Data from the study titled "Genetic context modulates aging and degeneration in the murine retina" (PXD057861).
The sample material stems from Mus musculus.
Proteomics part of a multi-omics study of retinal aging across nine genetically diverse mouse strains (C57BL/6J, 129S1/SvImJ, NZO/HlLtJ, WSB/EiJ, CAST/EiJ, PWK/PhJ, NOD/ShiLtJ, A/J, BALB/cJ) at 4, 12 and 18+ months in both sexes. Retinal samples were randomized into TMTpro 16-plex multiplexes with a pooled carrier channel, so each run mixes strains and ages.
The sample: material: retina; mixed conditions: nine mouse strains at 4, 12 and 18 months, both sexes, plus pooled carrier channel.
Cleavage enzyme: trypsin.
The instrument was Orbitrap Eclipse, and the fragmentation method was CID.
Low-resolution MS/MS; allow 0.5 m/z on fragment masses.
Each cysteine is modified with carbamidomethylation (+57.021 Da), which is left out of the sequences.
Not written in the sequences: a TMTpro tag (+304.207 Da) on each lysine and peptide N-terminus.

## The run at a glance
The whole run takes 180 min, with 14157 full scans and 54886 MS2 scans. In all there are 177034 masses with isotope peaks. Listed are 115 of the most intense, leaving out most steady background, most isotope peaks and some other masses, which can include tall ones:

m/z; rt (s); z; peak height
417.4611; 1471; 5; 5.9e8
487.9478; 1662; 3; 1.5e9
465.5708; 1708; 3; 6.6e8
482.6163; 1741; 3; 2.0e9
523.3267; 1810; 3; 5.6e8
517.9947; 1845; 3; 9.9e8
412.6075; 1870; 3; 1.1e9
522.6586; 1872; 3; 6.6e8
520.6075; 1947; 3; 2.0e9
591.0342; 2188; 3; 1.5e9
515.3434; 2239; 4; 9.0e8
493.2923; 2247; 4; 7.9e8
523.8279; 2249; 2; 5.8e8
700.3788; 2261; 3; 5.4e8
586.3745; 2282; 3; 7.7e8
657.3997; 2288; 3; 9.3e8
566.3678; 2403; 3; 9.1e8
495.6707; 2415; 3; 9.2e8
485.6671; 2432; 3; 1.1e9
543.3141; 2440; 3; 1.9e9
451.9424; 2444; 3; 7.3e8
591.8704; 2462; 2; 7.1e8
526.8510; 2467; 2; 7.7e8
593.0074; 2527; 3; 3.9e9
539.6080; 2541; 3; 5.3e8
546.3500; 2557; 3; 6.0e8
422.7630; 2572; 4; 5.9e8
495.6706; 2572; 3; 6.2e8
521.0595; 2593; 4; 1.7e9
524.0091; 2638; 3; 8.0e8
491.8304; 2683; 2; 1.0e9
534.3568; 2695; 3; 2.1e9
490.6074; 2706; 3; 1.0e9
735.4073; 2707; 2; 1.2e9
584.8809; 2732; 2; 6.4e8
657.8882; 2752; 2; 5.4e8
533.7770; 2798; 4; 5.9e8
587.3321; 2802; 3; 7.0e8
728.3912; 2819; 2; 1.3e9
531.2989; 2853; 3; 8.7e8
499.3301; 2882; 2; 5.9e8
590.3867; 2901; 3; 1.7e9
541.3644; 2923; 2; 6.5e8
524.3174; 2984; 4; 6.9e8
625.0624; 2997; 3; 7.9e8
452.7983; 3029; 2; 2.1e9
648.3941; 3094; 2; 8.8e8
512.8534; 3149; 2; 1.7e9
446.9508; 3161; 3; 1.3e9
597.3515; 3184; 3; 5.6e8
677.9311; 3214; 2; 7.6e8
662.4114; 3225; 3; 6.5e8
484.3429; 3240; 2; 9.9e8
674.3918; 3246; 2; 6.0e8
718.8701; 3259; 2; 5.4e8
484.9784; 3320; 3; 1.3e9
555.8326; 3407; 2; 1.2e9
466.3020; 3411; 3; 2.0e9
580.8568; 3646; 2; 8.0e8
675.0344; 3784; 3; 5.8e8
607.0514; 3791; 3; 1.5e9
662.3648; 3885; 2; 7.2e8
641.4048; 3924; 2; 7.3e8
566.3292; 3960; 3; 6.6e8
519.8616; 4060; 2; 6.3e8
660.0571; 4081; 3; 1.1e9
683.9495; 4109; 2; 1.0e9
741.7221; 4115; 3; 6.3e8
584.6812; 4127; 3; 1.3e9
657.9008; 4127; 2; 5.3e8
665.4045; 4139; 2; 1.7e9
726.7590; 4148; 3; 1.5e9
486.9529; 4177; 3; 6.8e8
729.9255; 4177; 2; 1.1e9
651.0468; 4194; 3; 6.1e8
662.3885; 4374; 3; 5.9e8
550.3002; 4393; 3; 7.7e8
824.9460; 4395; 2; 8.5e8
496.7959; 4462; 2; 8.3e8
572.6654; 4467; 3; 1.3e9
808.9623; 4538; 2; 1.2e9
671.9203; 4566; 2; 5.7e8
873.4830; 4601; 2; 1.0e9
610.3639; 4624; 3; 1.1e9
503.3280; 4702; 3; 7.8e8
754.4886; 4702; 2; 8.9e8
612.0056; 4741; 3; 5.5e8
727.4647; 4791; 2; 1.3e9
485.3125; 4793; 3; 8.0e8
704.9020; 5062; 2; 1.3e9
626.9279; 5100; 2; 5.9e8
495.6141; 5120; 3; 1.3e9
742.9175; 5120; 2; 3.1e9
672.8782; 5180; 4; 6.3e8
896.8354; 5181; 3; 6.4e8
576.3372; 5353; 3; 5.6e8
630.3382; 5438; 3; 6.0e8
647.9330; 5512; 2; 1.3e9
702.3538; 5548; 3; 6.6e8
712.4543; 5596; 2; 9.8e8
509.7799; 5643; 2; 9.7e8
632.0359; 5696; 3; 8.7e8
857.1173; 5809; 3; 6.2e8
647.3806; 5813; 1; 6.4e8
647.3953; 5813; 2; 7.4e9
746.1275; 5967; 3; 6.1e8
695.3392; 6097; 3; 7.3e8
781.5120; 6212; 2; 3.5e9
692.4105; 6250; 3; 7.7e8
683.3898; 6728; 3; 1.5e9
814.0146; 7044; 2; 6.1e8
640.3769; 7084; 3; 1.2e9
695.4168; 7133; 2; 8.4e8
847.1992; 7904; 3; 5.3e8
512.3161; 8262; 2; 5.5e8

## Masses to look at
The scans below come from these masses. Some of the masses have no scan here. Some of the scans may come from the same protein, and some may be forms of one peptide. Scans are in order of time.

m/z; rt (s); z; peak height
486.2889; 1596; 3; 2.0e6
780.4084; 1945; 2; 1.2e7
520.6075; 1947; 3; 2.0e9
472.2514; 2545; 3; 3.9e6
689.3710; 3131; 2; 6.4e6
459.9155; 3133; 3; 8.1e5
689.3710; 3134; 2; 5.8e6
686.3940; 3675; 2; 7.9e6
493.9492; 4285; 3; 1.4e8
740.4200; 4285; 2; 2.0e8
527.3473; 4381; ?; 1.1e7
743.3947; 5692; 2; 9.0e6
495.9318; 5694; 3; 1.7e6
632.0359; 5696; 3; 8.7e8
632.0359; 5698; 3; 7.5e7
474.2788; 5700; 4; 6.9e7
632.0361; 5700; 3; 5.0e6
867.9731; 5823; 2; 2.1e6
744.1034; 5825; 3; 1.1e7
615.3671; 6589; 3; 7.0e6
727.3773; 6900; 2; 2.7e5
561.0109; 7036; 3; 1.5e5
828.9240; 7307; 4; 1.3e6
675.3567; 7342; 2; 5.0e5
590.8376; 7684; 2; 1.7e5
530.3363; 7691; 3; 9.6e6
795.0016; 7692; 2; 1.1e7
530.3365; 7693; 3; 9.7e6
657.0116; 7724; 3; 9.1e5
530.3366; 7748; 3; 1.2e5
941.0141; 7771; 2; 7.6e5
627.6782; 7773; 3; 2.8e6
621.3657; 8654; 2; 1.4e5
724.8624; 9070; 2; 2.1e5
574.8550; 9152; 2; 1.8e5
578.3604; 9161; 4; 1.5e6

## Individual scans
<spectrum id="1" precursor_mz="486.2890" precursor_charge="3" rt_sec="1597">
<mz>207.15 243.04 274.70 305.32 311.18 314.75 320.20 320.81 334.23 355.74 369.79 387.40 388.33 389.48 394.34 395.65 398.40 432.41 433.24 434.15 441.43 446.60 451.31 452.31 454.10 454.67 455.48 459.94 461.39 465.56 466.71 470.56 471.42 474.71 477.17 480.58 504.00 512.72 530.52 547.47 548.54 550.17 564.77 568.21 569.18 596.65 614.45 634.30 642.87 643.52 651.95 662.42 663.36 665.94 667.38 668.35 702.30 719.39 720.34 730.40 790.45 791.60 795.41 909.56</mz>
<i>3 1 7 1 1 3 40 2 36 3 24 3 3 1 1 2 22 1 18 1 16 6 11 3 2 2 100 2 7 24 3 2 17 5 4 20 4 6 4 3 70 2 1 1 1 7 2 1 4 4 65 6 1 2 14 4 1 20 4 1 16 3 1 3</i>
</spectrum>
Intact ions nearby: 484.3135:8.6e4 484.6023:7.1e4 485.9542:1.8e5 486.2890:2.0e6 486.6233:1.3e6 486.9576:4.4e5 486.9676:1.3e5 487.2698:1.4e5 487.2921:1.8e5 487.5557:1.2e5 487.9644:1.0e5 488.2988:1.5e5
Peptide: QPHAGNPK (high)
Annotated peaks: 455.48 = b6++; 548.54 = y2; 334.23 = b3++; 369.79 = b4++; 398.40 = b5++; 480.58 = prec-H2O+++; 719.39 = y4; 433.24 = b1; 790.45 = y5; 667.38 = b3; 451.31 = y1; 274.70 = y2++; 662.42 = y3; 512.72 = y7++; 720.34 = y4 iso1; 668.35 = b3 iso1; 791.60 = y5 iso1; 452.31 = y1 iso1; 909.56 = b6; 663.36 = y3 iso1; 434.15 = b1 iso1; 795.41 = b5

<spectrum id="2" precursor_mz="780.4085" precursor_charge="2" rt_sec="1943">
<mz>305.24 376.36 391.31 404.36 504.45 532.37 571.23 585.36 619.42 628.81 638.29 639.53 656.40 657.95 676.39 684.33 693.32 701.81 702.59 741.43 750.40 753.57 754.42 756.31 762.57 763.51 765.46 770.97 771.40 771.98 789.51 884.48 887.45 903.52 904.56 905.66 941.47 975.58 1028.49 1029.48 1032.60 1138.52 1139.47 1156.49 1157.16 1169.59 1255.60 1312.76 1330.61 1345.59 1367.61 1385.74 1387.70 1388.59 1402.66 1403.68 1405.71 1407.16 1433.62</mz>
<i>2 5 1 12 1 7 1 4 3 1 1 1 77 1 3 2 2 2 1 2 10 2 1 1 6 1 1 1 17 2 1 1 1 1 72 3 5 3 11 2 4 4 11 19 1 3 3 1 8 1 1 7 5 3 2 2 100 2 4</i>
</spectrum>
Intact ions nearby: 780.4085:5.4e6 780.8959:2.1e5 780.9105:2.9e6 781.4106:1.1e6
Peptide: VQSGLDAGHSER (high)
Annotated peaks: 656.40 = y6; 904.56 = b6; 1156.49 = y11; 404.36 = b1; 1028.49 = y10; 1139.47 = y11-NH3; 1385.74 = b11; 532.37 = b2; 941.47 = y9; 376.36 = a1; 1032.60 = b8; 585.36 = y5; 1138.52 = y11-H2O; 975.58 = b7; 676.39 = b4; 905.66 = b6 iso1; 1169.59 = b9; 619.42 = b3; 1029.48 = y10 iso1

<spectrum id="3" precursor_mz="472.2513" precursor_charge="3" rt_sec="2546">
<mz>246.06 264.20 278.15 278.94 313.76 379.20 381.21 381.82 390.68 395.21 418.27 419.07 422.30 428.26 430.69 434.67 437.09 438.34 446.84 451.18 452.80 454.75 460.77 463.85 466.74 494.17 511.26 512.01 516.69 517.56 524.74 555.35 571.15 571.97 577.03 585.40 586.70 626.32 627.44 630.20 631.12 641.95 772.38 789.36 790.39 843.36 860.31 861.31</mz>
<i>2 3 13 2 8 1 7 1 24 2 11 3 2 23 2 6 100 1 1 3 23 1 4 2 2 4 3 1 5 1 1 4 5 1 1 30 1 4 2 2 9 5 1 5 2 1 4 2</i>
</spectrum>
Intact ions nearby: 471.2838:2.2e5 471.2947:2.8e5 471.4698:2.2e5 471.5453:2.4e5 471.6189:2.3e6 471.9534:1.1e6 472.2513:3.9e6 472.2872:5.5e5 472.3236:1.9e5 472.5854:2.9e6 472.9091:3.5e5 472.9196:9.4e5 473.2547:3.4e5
Peptide: LHAYDQHLN (high)
Annotated peaks: 585.40 = b7++; 390.68 = b7+++; 428.26 = b8+++; 452.80 = b5++; 278.15 = b2++; 418.27 = b1; 313.76 = y5++ or b3++; 641.95 = b8++; 516.69 = b6++; 555.35 = b2; 494.17 = y4-NH3; 860.31 = y7; 419.07 = b1 iso1; 511.26 = y4; 430.69 = y7++; 246.06 = y2; 861.31 = y7 iso1

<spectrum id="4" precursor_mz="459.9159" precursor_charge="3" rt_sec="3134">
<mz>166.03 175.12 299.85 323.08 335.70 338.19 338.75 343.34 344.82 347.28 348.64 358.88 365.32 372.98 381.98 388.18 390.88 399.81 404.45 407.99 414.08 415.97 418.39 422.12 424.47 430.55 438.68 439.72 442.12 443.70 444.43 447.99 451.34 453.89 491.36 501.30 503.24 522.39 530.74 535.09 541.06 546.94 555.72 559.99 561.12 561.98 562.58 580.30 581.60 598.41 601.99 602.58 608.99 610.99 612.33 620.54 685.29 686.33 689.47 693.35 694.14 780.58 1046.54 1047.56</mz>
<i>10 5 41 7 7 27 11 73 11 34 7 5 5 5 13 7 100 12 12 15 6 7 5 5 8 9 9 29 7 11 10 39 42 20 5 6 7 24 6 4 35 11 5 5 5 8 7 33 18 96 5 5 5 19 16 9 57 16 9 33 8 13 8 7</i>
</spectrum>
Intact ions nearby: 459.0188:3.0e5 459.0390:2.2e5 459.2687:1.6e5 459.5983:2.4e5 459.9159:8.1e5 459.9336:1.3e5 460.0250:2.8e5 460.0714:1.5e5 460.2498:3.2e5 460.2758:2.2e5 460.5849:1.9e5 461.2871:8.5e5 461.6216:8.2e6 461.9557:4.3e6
Peptide: SSTISPYYR (high)
Annotated peaks: 390.88 = b5++; 598.41 = y4; 343.34 = y5++; 685.29 = y5; 451.34 = a2; 299.85 = y4++; 347.28 = b4++; 693.35 = b4; 580.30 = b3; 439.72 = b6++; 338.19 = y2; 453.89 = prec-H2O+++; 686.33 = y5 iso1; 381.98 = b5-H2O++; 780.58 = b5; 399.81 = y6++; 501.30 = y3; 175.12 = y1

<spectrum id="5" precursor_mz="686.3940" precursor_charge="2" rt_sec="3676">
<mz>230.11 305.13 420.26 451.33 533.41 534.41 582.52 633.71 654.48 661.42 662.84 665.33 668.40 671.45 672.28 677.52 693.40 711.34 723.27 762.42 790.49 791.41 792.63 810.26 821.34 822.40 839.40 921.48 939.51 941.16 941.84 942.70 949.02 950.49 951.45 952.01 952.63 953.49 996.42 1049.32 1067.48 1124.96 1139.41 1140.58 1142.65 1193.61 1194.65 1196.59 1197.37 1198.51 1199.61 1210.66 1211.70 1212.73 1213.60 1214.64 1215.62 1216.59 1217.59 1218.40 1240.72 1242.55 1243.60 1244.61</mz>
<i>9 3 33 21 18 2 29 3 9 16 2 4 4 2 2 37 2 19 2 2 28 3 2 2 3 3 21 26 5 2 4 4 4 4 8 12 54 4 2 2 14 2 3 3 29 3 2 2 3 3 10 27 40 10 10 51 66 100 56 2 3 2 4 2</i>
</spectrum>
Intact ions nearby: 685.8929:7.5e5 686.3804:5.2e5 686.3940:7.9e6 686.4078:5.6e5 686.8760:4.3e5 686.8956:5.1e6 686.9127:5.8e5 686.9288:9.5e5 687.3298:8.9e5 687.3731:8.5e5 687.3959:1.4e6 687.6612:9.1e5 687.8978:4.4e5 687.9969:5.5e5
Peptide: DAAVEMK (fairly high)
Annotated peaks: 952.63 = y6; 677.52 = prec-H2O++; 420.26 = b1; 582.52 = y2; 790.49 = b5; 921.48 = b6; 451.33 = y1; 711.34 = y3; 661.42 = b4; 953.49 = y6 iso1; 791.41 = b5 iso1; 762.42 = a5; 693.40 = y3-H2O

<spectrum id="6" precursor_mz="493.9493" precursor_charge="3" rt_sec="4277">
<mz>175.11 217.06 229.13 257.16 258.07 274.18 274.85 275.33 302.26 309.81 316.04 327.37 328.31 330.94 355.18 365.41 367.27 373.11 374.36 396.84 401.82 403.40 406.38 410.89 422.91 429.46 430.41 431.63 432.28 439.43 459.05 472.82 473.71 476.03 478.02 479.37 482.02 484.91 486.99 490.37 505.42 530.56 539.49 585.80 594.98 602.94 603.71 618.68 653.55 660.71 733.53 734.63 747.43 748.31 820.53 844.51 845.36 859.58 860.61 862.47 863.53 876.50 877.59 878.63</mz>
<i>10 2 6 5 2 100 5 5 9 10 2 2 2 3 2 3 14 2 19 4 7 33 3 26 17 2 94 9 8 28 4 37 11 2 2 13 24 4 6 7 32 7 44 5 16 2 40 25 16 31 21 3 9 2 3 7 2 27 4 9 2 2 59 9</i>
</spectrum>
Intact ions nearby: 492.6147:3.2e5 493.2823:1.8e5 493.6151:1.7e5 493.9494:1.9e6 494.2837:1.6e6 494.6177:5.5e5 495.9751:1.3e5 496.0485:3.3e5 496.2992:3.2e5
Peptide: TVLDSGISEVR (high)
Annotated peaks: 274.18 = y2; 430.41 = b6-H2O++; 877.59 = b6; 539.49 = b8++; 603.71 = b9++ or y5; 403.40 = y3; 505.42 = b2; 660.71 = y6; 439.43 = b6++; 859.58 = b6-H2O; 410.89 = b5++; 618.68 = b3; 733.53 = b4; 374.36 = y7++; 422.91 = y8-H2O++; 594.98 = b9-H2O++; 653.55 = b10++; 479.37 = y9-H2O++; 175.11 = y1; 309.81 = b3++; 862.47 = y8; 747.43 = y7; 878.63 = b6 iso1; 302.26 = y5++; 844.51 = y8-H2O; 490.37 = y4; 860.61 = b6-H2O iso1; 406.38 = b1; 820.53 = b5; 734.63 = b4 iso1; 330.94 = y6++; 748.31 = y7 iso1; 845.36 = y8-H2O iso1; 863.53 = y8 iso1

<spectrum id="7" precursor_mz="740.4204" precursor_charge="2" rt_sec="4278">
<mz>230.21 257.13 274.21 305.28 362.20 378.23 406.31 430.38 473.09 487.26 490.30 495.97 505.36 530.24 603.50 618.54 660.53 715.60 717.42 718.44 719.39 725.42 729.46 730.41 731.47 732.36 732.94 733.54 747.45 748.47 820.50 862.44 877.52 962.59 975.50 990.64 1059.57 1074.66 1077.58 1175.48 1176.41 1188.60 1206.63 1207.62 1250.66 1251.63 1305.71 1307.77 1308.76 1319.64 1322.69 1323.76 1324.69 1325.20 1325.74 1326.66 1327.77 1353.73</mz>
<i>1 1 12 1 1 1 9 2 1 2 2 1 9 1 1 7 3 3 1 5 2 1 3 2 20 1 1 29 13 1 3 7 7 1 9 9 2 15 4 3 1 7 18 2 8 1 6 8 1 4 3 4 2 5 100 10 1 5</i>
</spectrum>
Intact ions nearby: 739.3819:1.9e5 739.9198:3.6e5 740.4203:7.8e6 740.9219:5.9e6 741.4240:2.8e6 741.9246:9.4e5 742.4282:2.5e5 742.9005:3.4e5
Same neutral mass as scan 6, at another charge and at about the same time. Shared peaks include scan 6's b4, b5, b6, y2, y4, y6, y7 and y8.
Peptide: TVLDSGISEVR (high)
Annotated peaks: 733.54 = b4; 731.47 = prec-H2O++; 1206.63 = b9; 1074.66 = y10; 747.45 = y7; 274.21 = y2; 990.64 = b7; 505.36 = b2; 975.50 = y9; 406.31 = b1; 1188.60 = b9-H2O; 618.54 = b3; 862.44 = y8; 877.52 = b6; 1305.71 = b10; 1077.58 = b8; 729.46 = y7-H2O; 715.60 = b4-H2O; 820.50 = b5; 660.53 = y6; 487.26 = b2-H2O; 490.30 = y4; 1207.62 = b9 iso1; 748.47 = y7 iso1

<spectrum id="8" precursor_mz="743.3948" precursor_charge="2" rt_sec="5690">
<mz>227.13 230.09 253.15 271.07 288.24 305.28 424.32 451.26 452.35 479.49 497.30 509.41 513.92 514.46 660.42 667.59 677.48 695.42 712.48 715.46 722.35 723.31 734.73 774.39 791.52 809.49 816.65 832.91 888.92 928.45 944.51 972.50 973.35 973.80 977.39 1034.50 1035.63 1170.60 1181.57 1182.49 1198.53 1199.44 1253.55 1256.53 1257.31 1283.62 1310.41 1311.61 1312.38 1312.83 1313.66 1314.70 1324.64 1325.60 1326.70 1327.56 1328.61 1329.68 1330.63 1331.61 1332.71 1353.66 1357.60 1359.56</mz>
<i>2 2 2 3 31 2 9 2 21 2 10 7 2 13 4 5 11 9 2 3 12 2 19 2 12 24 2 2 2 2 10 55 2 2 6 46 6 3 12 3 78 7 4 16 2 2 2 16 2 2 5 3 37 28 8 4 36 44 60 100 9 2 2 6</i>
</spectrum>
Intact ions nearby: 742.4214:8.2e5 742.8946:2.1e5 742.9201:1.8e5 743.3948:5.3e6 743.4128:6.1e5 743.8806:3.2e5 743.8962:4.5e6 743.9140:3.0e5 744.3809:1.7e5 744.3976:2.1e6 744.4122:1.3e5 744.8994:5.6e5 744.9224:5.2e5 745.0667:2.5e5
Peptide: FGWNYPEIR (high)
Annotated peaks: 1198.53 = b7; 972.50 = b5; 1034.50 = y8; 288.24 = y2; 809.49 = b4; 452.35 = b1; 734.73 = prec-H2O++; 1311.61 = b8; 514.46 = y4; 1181.57 = b7-NH3; 791.52 = y6; 677.48 = y5 or b3-H2O; 497.30 = y4-NH3; 944.51 = a5; 424.32 = a1; 695.42 = b3; 1199.44 = b7 iso1; 509.41 = b2; 977.39 = y7; 1035.63 = y8 iso1; 660.42 = y5-NH3; 1170.60 = a7; 1182.49 = b7-NH3 iso1; 774.39 = y6-NH3; 973.35 = b5 iso1

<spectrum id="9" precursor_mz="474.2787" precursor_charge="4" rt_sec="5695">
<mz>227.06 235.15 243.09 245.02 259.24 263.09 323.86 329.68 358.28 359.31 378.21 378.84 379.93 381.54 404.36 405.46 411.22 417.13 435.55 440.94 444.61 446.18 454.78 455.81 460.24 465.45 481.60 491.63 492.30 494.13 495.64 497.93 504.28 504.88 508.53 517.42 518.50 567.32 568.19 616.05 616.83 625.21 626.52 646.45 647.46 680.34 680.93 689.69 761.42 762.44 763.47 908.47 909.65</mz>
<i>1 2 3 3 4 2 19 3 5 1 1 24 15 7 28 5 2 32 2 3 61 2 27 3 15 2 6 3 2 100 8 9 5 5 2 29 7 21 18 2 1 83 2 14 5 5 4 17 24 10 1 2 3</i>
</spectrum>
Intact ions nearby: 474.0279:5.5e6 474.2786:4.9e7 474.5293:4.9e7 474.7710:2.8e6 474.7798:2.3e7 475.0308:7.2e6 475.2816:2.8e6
Peptide: VLEDFVEIHGK (high)
Annotated peaks: 494.13 = y6++; 625.21 = y8++ or b8++; 444.61 = y5++; 417.13 = y8+++; 517.42 = b2; 404.36 = b1; 454.78 = b5++; 761.42 = b4; 378.84 = y7+++; 567.32 = y7++; 689.69 = y9++; 460.24 = y9+++; 646.45 = b3; 762.44 = b4 iso1; 497.93 = y10+++; 495.64 = b6-H2O++; 518.50 = b2 iso1; 647.46 = b3 iso1; 405.46 = b1 iso1; 504.28 = b6++; 908.47 = b5

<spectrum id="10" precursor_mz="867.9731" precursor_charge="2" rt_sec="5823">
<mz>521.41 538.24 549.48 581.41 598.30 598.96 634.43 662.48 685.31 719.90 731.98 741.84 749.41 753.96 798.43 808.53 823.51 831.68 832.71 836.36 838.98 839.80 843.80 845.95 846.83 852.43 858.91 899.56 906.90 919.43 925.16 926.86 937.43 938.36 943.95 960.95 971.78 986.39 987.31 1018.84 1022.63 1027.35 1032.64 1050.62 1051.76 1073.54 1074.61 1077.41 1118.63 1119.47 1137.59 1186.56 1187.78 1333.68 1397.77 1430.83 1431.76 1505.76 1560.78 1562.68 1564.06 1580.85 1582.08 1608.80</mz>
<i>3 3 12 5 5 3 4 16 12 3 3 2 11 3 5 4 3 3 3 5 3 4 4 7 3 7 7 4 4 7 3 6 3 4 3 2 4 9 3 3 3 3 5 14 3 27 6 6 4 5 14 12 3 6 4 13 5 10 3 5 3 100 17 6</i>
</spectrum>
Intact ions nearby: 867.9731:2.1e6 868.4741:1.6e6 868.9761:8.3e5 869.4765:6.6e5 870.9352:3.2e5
Relative to scan 4, the neutral mass is about 357.21 Da heavier. Recurring here: that scan's y4 and y5. Shifted by that mass: scan 4's b3 to 937.43 (b6 here), b4 to 1050.62 (b7 here), b5 to 1137.59 (b8 here).
Peptide: PFLSSTISPYYR (high)
Annotated peaks: 1073.54 = y9; 662.48 = b3; 1137.59 = b8; 1050.62 = b7; 685.31 = y5; 1186.56 = y10; 549.48 = b2; 749.41 = b4; 986.39 = y8; 919.43 = b6-H2O; 1074.61 = y9 iso1; 1333.68 = y11; 1032.64 = b7-H2O; 598.30 = y4; 836.36 = b5; 798.43 = y6; 808.53 = a5; 634.43 = a3; 899.56 = y7; 1397.77 = b10; 1560.78 = b11; 987.31 = y8 iso1; 521.41 = a2; 1022.63 = a7; 937.43 = b6; 1051.76 = b7 iso1

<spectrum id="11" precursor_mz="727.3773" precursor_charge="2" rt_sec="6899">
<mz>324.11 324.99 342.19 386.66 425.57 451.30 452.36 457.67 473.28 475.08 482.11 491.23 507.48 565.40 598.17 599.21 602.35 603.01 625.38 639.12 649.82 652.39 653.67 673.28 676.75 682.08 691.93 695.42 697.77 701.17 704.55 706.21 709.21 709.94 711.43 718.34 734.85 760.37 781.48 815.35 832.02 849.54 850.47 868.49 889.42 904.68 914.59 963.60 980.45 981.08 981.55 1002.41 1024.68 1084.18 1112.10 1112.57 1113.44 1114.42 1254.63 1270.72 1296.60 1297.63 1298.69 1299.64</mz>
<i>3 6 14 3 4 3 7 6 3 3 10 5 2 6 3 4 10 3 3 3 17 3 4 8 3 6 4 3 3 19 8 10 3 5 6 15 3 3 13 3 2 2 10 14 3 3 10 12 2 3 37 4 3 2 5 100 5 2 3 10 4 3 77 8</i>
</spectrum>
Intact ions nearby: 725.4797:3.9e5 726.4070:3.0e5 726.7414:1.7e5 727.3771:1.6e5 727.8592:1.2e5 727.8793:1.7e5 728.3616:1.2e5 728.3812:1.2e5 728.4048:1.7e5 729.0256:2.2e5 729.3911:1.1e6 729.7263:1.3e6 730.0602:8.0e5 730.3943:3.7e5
Peptide: FLSESLMWH (high)
Annotated peaks: 1112.57 = b7; 1298.69 = b8; 981.55 = b6; 718.34 = prec-H2O++; 342.19 = y2; 868.49 = b5; 781.48 = b4; 963.60 = b6-H2O; 1270.72 = a8; 850.47 = b5-H2O; 673.28 = y5; 1299.64 = b8 iso1; 452.36 = b1; 565.40 = b2; 1113.44 = b7 iso1; 1002.41 = y8; 652.39 = b3; 473.28 = y3; 889.42 = y7; 324.11 = y2-H2O

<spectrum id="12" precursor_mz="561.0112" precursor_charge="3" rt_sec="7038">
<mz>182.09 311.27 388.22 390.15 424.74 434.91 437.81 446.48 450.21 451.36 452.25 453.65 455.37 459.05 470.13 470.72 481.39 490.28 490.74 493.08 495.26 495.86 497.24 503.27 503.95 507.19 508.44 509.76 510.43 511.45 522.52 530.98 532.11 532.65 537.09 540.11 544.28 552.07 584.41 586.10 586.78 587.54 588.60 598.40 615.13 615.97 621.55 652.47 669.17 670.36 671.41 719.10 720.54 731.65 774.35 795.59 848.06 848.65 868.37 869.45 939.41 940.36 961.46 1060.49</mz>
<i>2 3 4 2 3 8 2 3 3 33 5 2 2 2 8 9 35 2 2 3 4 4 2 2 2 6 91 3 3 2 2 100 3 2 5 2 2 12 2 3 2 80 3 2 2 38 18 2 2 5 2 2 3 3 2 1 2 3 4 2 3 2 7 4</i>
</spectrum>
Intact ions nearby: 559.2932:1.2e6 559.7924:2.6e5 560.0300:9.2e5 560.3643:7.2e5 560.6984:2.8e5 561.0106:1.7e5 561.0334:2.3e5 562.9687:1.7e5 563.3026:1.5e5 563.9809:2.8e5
Peptide: EWEVLVLGK (high)
Annotated peaks: 530.98 = b6++; 508.44 = y2; 587.54 = b7++; 615.97 = b8++; 481.39 = b5++; 451.36 = y1; 621.55 = y3; 961.46 = b5; 452.25 = y1 iso1; 1060.49 = b6; 424.74 = b4++; 848.65 = b4; 720.54 = y4; 490.28 = y2-H2O

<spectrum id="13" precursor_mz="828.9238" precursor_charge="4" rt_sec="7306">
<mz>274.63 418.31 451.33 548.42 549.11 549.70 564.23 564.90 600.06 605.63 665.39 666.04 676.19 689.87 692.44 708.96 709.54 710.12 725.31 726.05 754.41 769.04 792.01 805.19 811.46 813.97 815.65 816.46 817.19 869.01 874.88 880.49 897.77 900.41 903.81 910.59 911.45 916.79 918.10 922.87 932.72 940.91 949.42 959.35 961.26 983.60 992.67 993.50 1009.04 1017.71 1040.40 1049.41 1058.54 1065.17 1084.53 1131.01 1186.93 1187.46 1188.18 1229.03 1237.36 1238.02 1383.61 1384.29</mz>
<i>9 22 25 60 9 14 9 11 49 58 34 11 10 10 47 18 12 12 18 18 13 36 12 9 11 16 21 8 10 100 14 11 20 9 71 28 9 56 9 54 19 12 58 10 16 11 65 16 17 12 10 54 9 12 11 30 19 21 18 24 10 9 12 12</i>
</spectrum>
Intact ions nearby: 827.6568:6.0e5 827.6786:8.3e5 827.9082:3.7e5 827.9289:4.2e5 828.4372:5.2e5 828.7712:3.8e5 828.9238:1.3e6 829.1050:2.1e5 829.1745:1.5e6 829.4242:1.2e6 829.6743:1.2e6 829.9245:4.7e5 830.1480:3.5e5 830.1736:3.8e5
Peptide: LPSNVDQSALSCSLSADGMLTFSGPK plus a sodium ion in place of a proton (+21.982 Da), site not determined (fairly high)
Annotated peaks: 869.01 = y14++; 992.67 = y16++; 548.42 = y2; 949.42 = y15++; 1049.41 = y17++; 692.44 = y4; 769.04 = y12++; 665.39 = b10++; 1131.01 = b19++; 451.33 = y1; 418.31 = b1; 815.65 = b5; 932.72 = b15++; 1065.17 = b18++; 1084.53 = y18++; 983.60 = y16-H2O++; 689.87 = y10++; 1058.54 = b7; 816.46 = b5 iso1

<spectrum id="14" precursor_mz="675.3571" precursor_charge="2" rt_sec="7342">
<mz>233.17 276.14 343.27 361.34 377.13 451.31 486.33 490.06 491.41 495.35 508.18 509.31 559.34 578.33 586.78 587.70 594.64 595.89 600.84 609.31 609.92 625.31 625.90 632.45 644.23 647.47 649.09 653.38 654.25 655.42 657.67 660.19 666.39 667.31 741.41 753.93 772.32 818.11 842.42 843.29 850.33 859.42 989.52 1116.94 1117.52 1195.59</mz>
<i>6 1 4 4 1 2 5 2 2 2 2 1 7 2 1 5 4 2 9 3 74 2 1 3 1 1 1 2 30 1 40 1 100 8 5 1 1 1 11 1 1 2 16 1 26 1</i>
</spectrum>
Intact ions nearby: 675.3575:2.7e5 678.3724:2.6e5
Peptide: WSYTFQTL (high)
Annotated peaks: 666.39 = prec-H2O++; 1117.52 = b6; 989.52 = b5; 842.42 = b4; 233.17 = y2; 741.41 = b3; 343.27 = y3-H2O; 361.34 = y3; 609.31 = y5; 508.18 = y4; 843.29 = b4 iso1

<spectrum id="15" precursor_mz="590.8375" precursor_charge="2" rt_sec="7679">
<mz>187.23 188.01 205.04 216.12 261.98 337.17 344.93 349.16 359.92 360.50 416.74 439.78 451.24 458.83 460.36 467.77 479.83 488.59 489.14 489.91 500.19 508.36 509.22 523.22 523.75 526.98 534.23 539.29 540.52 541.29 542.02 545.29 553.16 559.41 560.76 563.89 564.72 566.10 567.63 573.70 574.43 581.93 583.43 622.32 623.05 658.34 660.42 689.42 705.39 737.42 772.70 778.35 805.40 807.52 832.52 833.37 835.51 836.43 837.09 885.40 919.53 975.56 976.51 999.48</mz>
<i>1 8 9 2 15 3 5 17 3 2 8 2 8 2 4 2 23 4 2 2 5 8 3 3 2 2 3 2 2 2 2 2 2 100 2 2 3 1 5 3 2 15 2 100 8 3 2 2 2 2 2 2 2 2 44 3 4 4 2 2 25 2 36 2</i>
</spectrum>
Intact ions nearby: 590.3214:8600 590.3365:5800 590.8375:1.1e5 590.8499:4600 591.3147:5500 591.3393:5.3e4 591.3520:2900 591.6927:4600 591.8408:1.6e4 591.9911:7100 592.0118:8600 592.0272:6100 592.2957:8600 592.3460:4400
Peptide: not identified

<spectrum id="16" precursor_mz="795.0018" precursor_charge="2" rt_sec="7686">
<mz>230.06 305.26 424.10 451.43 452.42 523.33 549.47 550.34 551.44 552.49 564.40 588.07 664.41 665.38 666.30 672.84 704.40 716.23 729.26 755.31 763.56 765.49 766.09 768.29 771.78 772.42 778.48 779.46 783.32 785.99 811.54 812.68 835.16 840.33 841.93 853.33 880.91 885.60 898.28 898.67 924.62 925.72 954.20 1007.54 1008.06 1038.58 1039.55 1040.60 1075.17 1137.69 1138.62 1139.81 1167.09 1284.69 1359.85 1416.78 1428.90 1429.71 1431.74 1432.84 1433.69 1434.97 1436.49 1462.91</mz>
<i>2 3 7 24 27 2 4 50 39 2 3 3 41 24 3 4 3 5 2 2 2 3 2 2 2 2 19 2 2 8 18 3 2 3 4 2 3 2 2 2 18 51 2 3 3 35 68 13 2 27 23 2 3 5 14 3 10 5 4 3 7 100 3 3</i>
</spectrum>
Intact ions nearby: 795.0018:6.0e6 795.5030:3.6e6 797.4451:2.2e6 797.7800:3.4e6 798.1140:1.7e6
Peptide: FVIFLDVK (high)
Annotated peaks: 1039.55 = b6; 925.72 = y5; 550.34 = y2; 664.41 = b3; 1038.58 = y6; 452.42 = b1; 1137.69 = y7; 665.38 = y3; 451.43 = y1; 778.48 = y4; 924.62 = b5; 811.54 = b4; 1040.60 = b6 iso1; 785.99 = prec-H2O++; 812.68 = b4 iso1; 666.30 = y3 iso1; 523.33 = a2; 779.46 = y4 iso1

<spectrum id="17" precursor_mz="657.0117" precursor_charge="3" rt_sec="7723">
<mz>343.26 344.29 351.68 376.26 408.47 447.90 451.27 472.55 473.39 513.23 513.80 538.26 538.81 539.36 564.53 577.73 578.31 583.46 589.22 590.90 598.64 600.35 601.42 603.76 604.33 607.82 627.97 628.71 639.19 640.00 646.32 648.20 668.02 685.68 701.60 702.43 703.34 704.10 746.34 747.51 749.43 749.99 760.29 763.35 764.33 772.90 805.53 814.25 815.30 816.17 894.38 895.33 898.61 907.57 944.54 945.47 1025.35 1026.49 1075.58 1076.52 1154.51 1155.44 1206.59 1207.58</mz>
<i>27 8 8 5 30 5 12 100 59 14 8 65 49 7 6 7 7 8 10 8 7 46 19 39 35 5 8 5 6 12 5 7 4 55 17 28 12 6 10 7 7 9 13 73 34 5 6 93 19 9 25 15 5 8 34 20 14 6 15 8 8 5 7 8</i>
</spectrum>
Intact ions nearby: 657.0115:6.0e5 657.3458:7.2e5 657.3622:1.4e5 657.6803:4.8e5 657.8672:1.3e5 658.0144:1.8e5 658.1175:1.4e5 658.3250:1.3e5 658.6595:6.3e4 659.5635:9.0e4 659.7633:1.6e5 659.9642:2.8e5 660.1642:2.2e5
Peptide: LGNLLEMMYQEPAR (high)
Annotated peaks: 814.25 = b11++; 763.35 = y6; 538.26 = b7++; 685.68 = b9++; 600.35 = y5; 603.76 = b8++; 764.33 = y6 iso1; 944.54 = b6; 408.47 = b5++; 702.43 = b4; 343.26 = y3; 894.38 = y7; 945.47 = b6 iso1; 601.42 = y5 iso1; 1075.58 = b7; 895.33 = y7 iso1; 1025.35 = y8; 513.23 = y8++; 703.34 = b4 iso1; 589.22 = b3; 746.34 = y6-NH3; 351.68 = b4++; 1076.52 = b7 iso1; 1154.51 = y9; 1206.59 = b8; 749.43 = b10++; 577.73 = y9++; 1026.49 = y8 iso1; 1155.44 = y9 iso1; 447.90 = y7++

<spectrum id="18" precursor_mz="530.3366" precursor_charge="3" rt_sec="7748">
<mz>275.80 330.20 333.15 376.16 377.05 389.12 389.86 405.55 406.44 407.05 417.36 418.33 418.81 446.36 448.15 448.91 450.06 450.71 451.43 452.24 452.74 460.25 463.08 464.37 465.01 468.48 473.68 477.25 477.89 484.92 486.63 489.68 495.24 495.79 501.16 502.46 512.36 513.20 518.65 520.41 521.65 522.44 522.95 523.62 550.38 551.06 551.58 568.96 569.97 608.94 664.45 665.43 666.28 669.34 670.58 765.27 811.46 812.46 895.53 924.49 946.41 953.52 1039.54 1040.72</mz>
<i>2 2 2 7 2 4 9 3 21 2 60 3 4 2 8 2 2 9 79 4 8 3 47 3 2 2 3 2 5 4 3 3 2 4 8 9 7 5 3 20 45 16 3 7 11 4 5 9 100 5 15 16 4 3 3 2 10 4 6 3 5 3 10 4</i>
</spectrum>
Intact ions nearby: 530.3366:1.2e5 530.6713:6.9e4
Same neutral mass as scan 16, at another charge. Recurring here: that scan's b3, b4, b5, b6, y1, y2 and y3.
Peptide: FVIFLDVK (high)
Annotated peaks: 451.43 = y1; 463.08 = b5++; 406.44 = b4++; 665.43 = y3; 664.45 = b3; 550.38 = y2; 1039.54 = b6; 811.46 = b4; 389.86 = y4++; 1040.72 = b6 iso1; 812.46 = b4 iso1; 666.28 = y3 iso1; 924.49 = b5

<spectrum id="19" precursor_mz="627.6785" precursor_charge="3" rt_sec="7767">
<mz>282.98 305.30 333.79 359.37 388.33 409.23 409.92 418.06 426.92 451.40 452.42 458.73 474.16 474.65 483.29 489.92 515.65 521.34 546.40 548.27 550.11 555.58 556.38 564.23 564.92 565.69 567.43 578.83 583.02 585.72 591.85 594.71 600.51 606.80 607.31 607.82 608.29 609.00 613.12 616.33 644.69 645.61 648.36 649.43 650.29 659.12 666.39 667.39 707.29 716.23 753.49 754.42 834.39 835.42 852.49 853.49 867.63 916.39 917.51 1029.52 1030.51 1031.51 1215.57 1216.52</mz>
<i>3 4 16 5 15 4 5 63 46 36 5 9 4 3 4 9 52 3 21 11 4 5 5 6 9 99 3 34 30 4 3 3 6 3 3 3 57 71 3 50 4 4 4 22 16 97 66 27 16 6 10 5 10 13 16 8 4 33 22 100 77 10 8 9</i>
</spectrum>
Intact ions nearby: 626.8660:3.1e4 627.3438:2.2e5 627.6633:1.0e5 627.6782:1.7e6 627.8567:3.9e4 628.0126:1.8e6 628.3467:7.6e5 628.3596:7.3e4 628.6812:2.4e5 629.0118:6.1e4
Peptide: WFDYLWTNK (high)
Annotated peaks: 1029.52 = b5; 659.12 = b7++; 1030.51 = b5 iso1; 666.39 = y3; 608.29 = b6++; 515.65 = b5++; 426.92 = y4++; 451.40 = y1; 916.39 = b4; 667.39 = y3 iso1; 917.51 = b4 iso1; 649.43 = y3-NH3; 852.49 = y4; 707.29 = b8-H2O++ or b8-NH3++; 333.79 = y3++; 835.42 = y4-NH3; 548.27 = y2-NH3; 753.49 = b3; 564.92 = y6++; 458.73 = b4++; 1215.57 = b6; 853.49 = y4 iso1; 754.42 = b3 iso1; 452.42 = y1 iso1; 648.36 = y3-H2O; 483.29 = y5++

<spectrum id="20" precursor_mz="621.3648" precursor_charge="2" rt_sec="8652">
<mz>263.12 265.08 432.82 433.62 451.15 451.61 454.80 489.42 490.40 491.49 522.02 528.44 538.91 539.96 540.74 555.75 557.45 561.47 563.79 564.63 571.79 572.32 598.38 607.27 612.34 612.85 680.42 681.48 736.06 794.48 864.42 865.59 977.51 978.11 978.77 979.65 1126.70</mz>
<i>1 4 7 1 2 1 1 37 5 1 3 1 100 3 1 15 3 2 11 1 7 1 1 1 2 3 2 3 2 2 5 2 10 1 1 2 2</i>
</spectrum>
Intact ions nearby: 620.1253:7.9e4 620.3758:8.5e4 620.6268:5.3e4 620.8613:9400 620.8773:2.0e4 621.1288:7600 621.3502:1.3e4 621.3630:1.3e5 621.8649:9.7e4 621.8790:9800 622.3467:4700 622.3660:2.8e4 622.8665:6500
Peptide: AGNGFLLVF (medium)
Annotated peaks: 977.51 = b7; 864.42 = b6; 265.08 = y2; 612.34 = prec-H2O++; 865.59 = b6 iso1

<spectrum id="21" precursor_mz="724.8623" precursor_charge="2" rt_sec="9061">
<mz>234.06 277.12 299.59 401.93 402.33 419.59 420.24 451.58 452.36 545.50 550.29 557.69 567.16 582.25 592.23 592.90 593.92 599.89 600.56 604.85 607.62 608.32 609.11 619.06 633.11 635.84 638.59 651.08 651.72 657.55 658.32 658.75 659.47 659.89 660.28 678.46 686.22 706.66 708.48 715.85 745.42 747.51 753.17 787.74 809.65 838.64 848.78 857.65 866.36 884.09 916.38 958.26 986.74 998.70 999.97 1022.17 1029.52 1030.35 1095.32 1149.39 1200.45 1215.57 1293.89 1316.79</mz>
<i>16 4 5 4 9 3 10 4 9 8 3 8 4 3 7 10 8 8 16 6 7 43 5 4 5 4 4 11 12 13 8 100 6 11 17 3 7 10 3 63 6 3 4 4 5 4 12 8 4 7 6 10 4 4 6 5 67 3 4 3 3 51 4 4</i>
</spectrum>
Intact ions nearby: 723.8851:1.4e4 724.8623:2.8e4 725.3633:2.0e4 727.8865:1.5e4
Compared with scan 19, this peptide measures about 432.30 Da lighter. Recurring here: scan 19's b4, b5 and b6. Moved by the same mass: scan 19's y3 to 234.06 (y2 here), y4 to 420.24 (y3 here).
Peptide: WFDYLWTN (high)
Annotated peaks: 1029.52 = b5; 715.85 = prec-H2O++; 1215.57 = b6; 234.06 = y2; 958.26 = y7; 420.24 = y3; 916.38 = b4; 1030.35 = b5 iso1

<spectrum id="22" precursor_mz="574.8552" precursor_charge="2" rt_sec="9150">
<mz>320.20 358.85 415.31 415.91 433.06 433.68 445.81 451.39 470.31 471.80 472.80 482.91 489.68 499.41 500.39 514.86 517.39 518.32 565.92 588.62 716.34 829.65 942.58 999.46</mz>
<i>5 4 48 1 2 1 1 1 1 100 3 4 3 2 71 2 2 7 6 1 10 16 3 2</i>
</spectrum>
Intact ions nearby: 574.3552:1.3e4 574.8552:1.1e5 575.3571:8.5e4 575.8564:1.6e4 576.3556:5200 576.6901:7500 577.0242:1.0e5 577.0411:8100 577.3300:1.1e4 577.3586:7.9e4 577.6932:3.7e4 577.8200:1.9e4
Peptide: VLAQLLGM (fairly high)
Annotated peaks: 829.65 = b5; 716.34 = b4; 565.92 = prec-H2O++; 320.20 = y3; 942.58 = b6; 433.06 = y4; 517.39 = b2; 499.41 = b2-H2O

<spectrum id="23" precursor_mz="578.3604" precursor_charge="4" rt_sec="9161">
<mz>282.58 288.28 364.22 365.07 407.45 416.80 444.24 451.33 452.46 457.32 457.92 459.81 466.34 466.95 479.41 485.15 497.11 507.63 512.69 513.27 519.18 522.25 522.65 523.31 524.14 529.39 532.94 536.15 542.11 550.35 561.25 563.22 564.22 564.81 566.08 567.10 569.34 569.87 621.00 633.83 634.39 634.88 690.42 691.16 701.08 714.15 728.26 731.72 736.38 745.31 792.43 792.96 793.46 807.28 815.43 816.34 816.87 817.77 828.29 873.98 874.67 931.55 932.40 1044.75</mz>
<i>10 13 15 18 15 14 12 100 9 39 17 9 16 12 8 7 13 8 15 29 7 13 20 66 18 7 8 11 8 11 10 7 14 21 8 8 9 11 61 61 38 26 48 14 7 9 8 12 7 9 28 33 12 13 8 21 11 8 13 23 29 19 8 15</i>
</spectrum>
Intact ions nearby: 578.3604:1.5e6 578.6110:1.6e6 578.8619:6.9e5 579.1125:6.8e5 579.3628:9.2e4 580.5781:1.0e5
Peptide: LDVLSVIPTDLLYIK (high)
Annotated peaks: 451.33 = y1; 523.31 = b7++; 633.83 = y8++; 690.42 = y9++; 792.96 = b12++; 873.98 = b13++; 931.55 = b6; 1044.75 = b7; 452.46 = y1 iso1; 932.40 = b6 iso1; 736.38 = b11++

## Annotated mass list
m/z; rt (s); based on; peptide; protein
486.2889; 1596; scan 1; QPHAGNPK; Cryaa
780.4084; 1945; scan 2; VQSGLDAGHSER; Cryaa
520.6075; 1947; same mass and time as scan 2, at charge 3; VQSGLDAGHSER; Cryaa
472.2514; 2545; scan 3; LHAYDQHLN; Lsm3
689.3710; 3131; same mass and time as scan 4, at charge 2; SSTISPYYR; Cryaa
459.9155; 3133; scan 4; SSTISPYYR; Cryaa
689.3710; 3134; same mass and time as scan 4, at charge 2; SSTISPYYR; Cryaa
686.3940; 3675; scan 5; DAAVEMK; Dbn1
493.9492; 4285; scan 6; TVLDSGISEVR; a variant or close relative of Cryaa
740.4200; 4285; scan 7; TVLDSGISEVR; a variant or close relative of Cryaa
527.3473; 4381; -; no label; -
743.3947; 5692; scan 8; FGWNYPEIR; Cnga1
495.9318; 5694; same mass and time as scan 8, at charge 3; FGWNYPEIR; Cnga1
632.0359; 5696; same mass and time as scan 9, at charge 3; VLEDFVEIHGK; Cryaa
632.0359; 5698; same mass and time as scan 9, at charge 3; VLEDFVEIHGK; Cryaa
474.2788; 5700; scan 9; VLEDFVEIHGK; Cryaa
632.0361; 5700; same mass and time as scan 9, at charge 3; VLEDFVEIHGK; Cryaa
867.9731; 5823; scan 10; PFLSSTISPYYR; Cryaa
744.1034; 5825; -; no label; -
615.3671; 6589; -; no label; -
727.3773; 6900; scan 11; FLSESLMWH; Nckap1
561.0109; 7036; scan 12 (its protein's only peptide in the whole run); EWEVLVLGK; Ccnd3 (rests on one peptide)
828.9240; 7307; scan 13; LPSNVDQSALSCSLSADGMLTFSGPK with a sodium ion in place of a proton (+21.982 Da) (unlocalised); Cryaa
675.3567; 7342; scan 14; WSYTFQTL; Dguok
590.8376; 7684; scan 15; no label; -
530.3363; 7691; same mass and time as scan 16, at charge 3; FVIFLDVK; Cryaa
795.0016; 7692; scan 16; FVIFLDVK; Cryaa
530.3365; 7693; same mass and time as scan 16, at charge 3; FVIFLDVK; Cryaa
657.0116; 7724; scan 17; LGNLLEMMYQEPAR; Dguok
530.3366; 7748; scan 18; FVIFLDVK; Cryaa
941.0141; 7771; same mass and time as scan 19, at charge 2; WFDYLWTNK; Cnga1 (or a close relative)
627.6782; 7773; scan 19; WFDYLWTNK; Cnga1 (or a close relative)
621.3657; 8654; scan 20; AGNGFLLVF (uncertain); Rras, if the peptide is right
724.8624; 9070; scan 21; WFDYLWTN; Cnga1 (or a close relative)
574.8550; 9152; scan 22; VLAQLLGM; Atp6v1g2
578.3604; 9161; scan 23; LDVLSVIPTDLLYIK; Cnga1

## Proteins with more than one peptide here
- Scans 1, 2, 4, 6, 7, 9, 10, 13, 16 and 18: 8 peptides of Alpha-crystallin A chain (Cryaa, P24622) or of its close relatives.
- Scans 8, 19, 21 and 23: 4 peptides of Cyclic nucleotide-gated channel alpha-1 (Cnga1, P29974). These scans cover residues 240-263 and 429-437 of its 684 residues. 2 of the peptides could also come from a close relative.
- Scans 14 and 17: 2 peptides of Deoxyguanosine kinase, mitochondrial (Dguok, Q9QX60). These scans cover residues 92-113 of its 277 residues.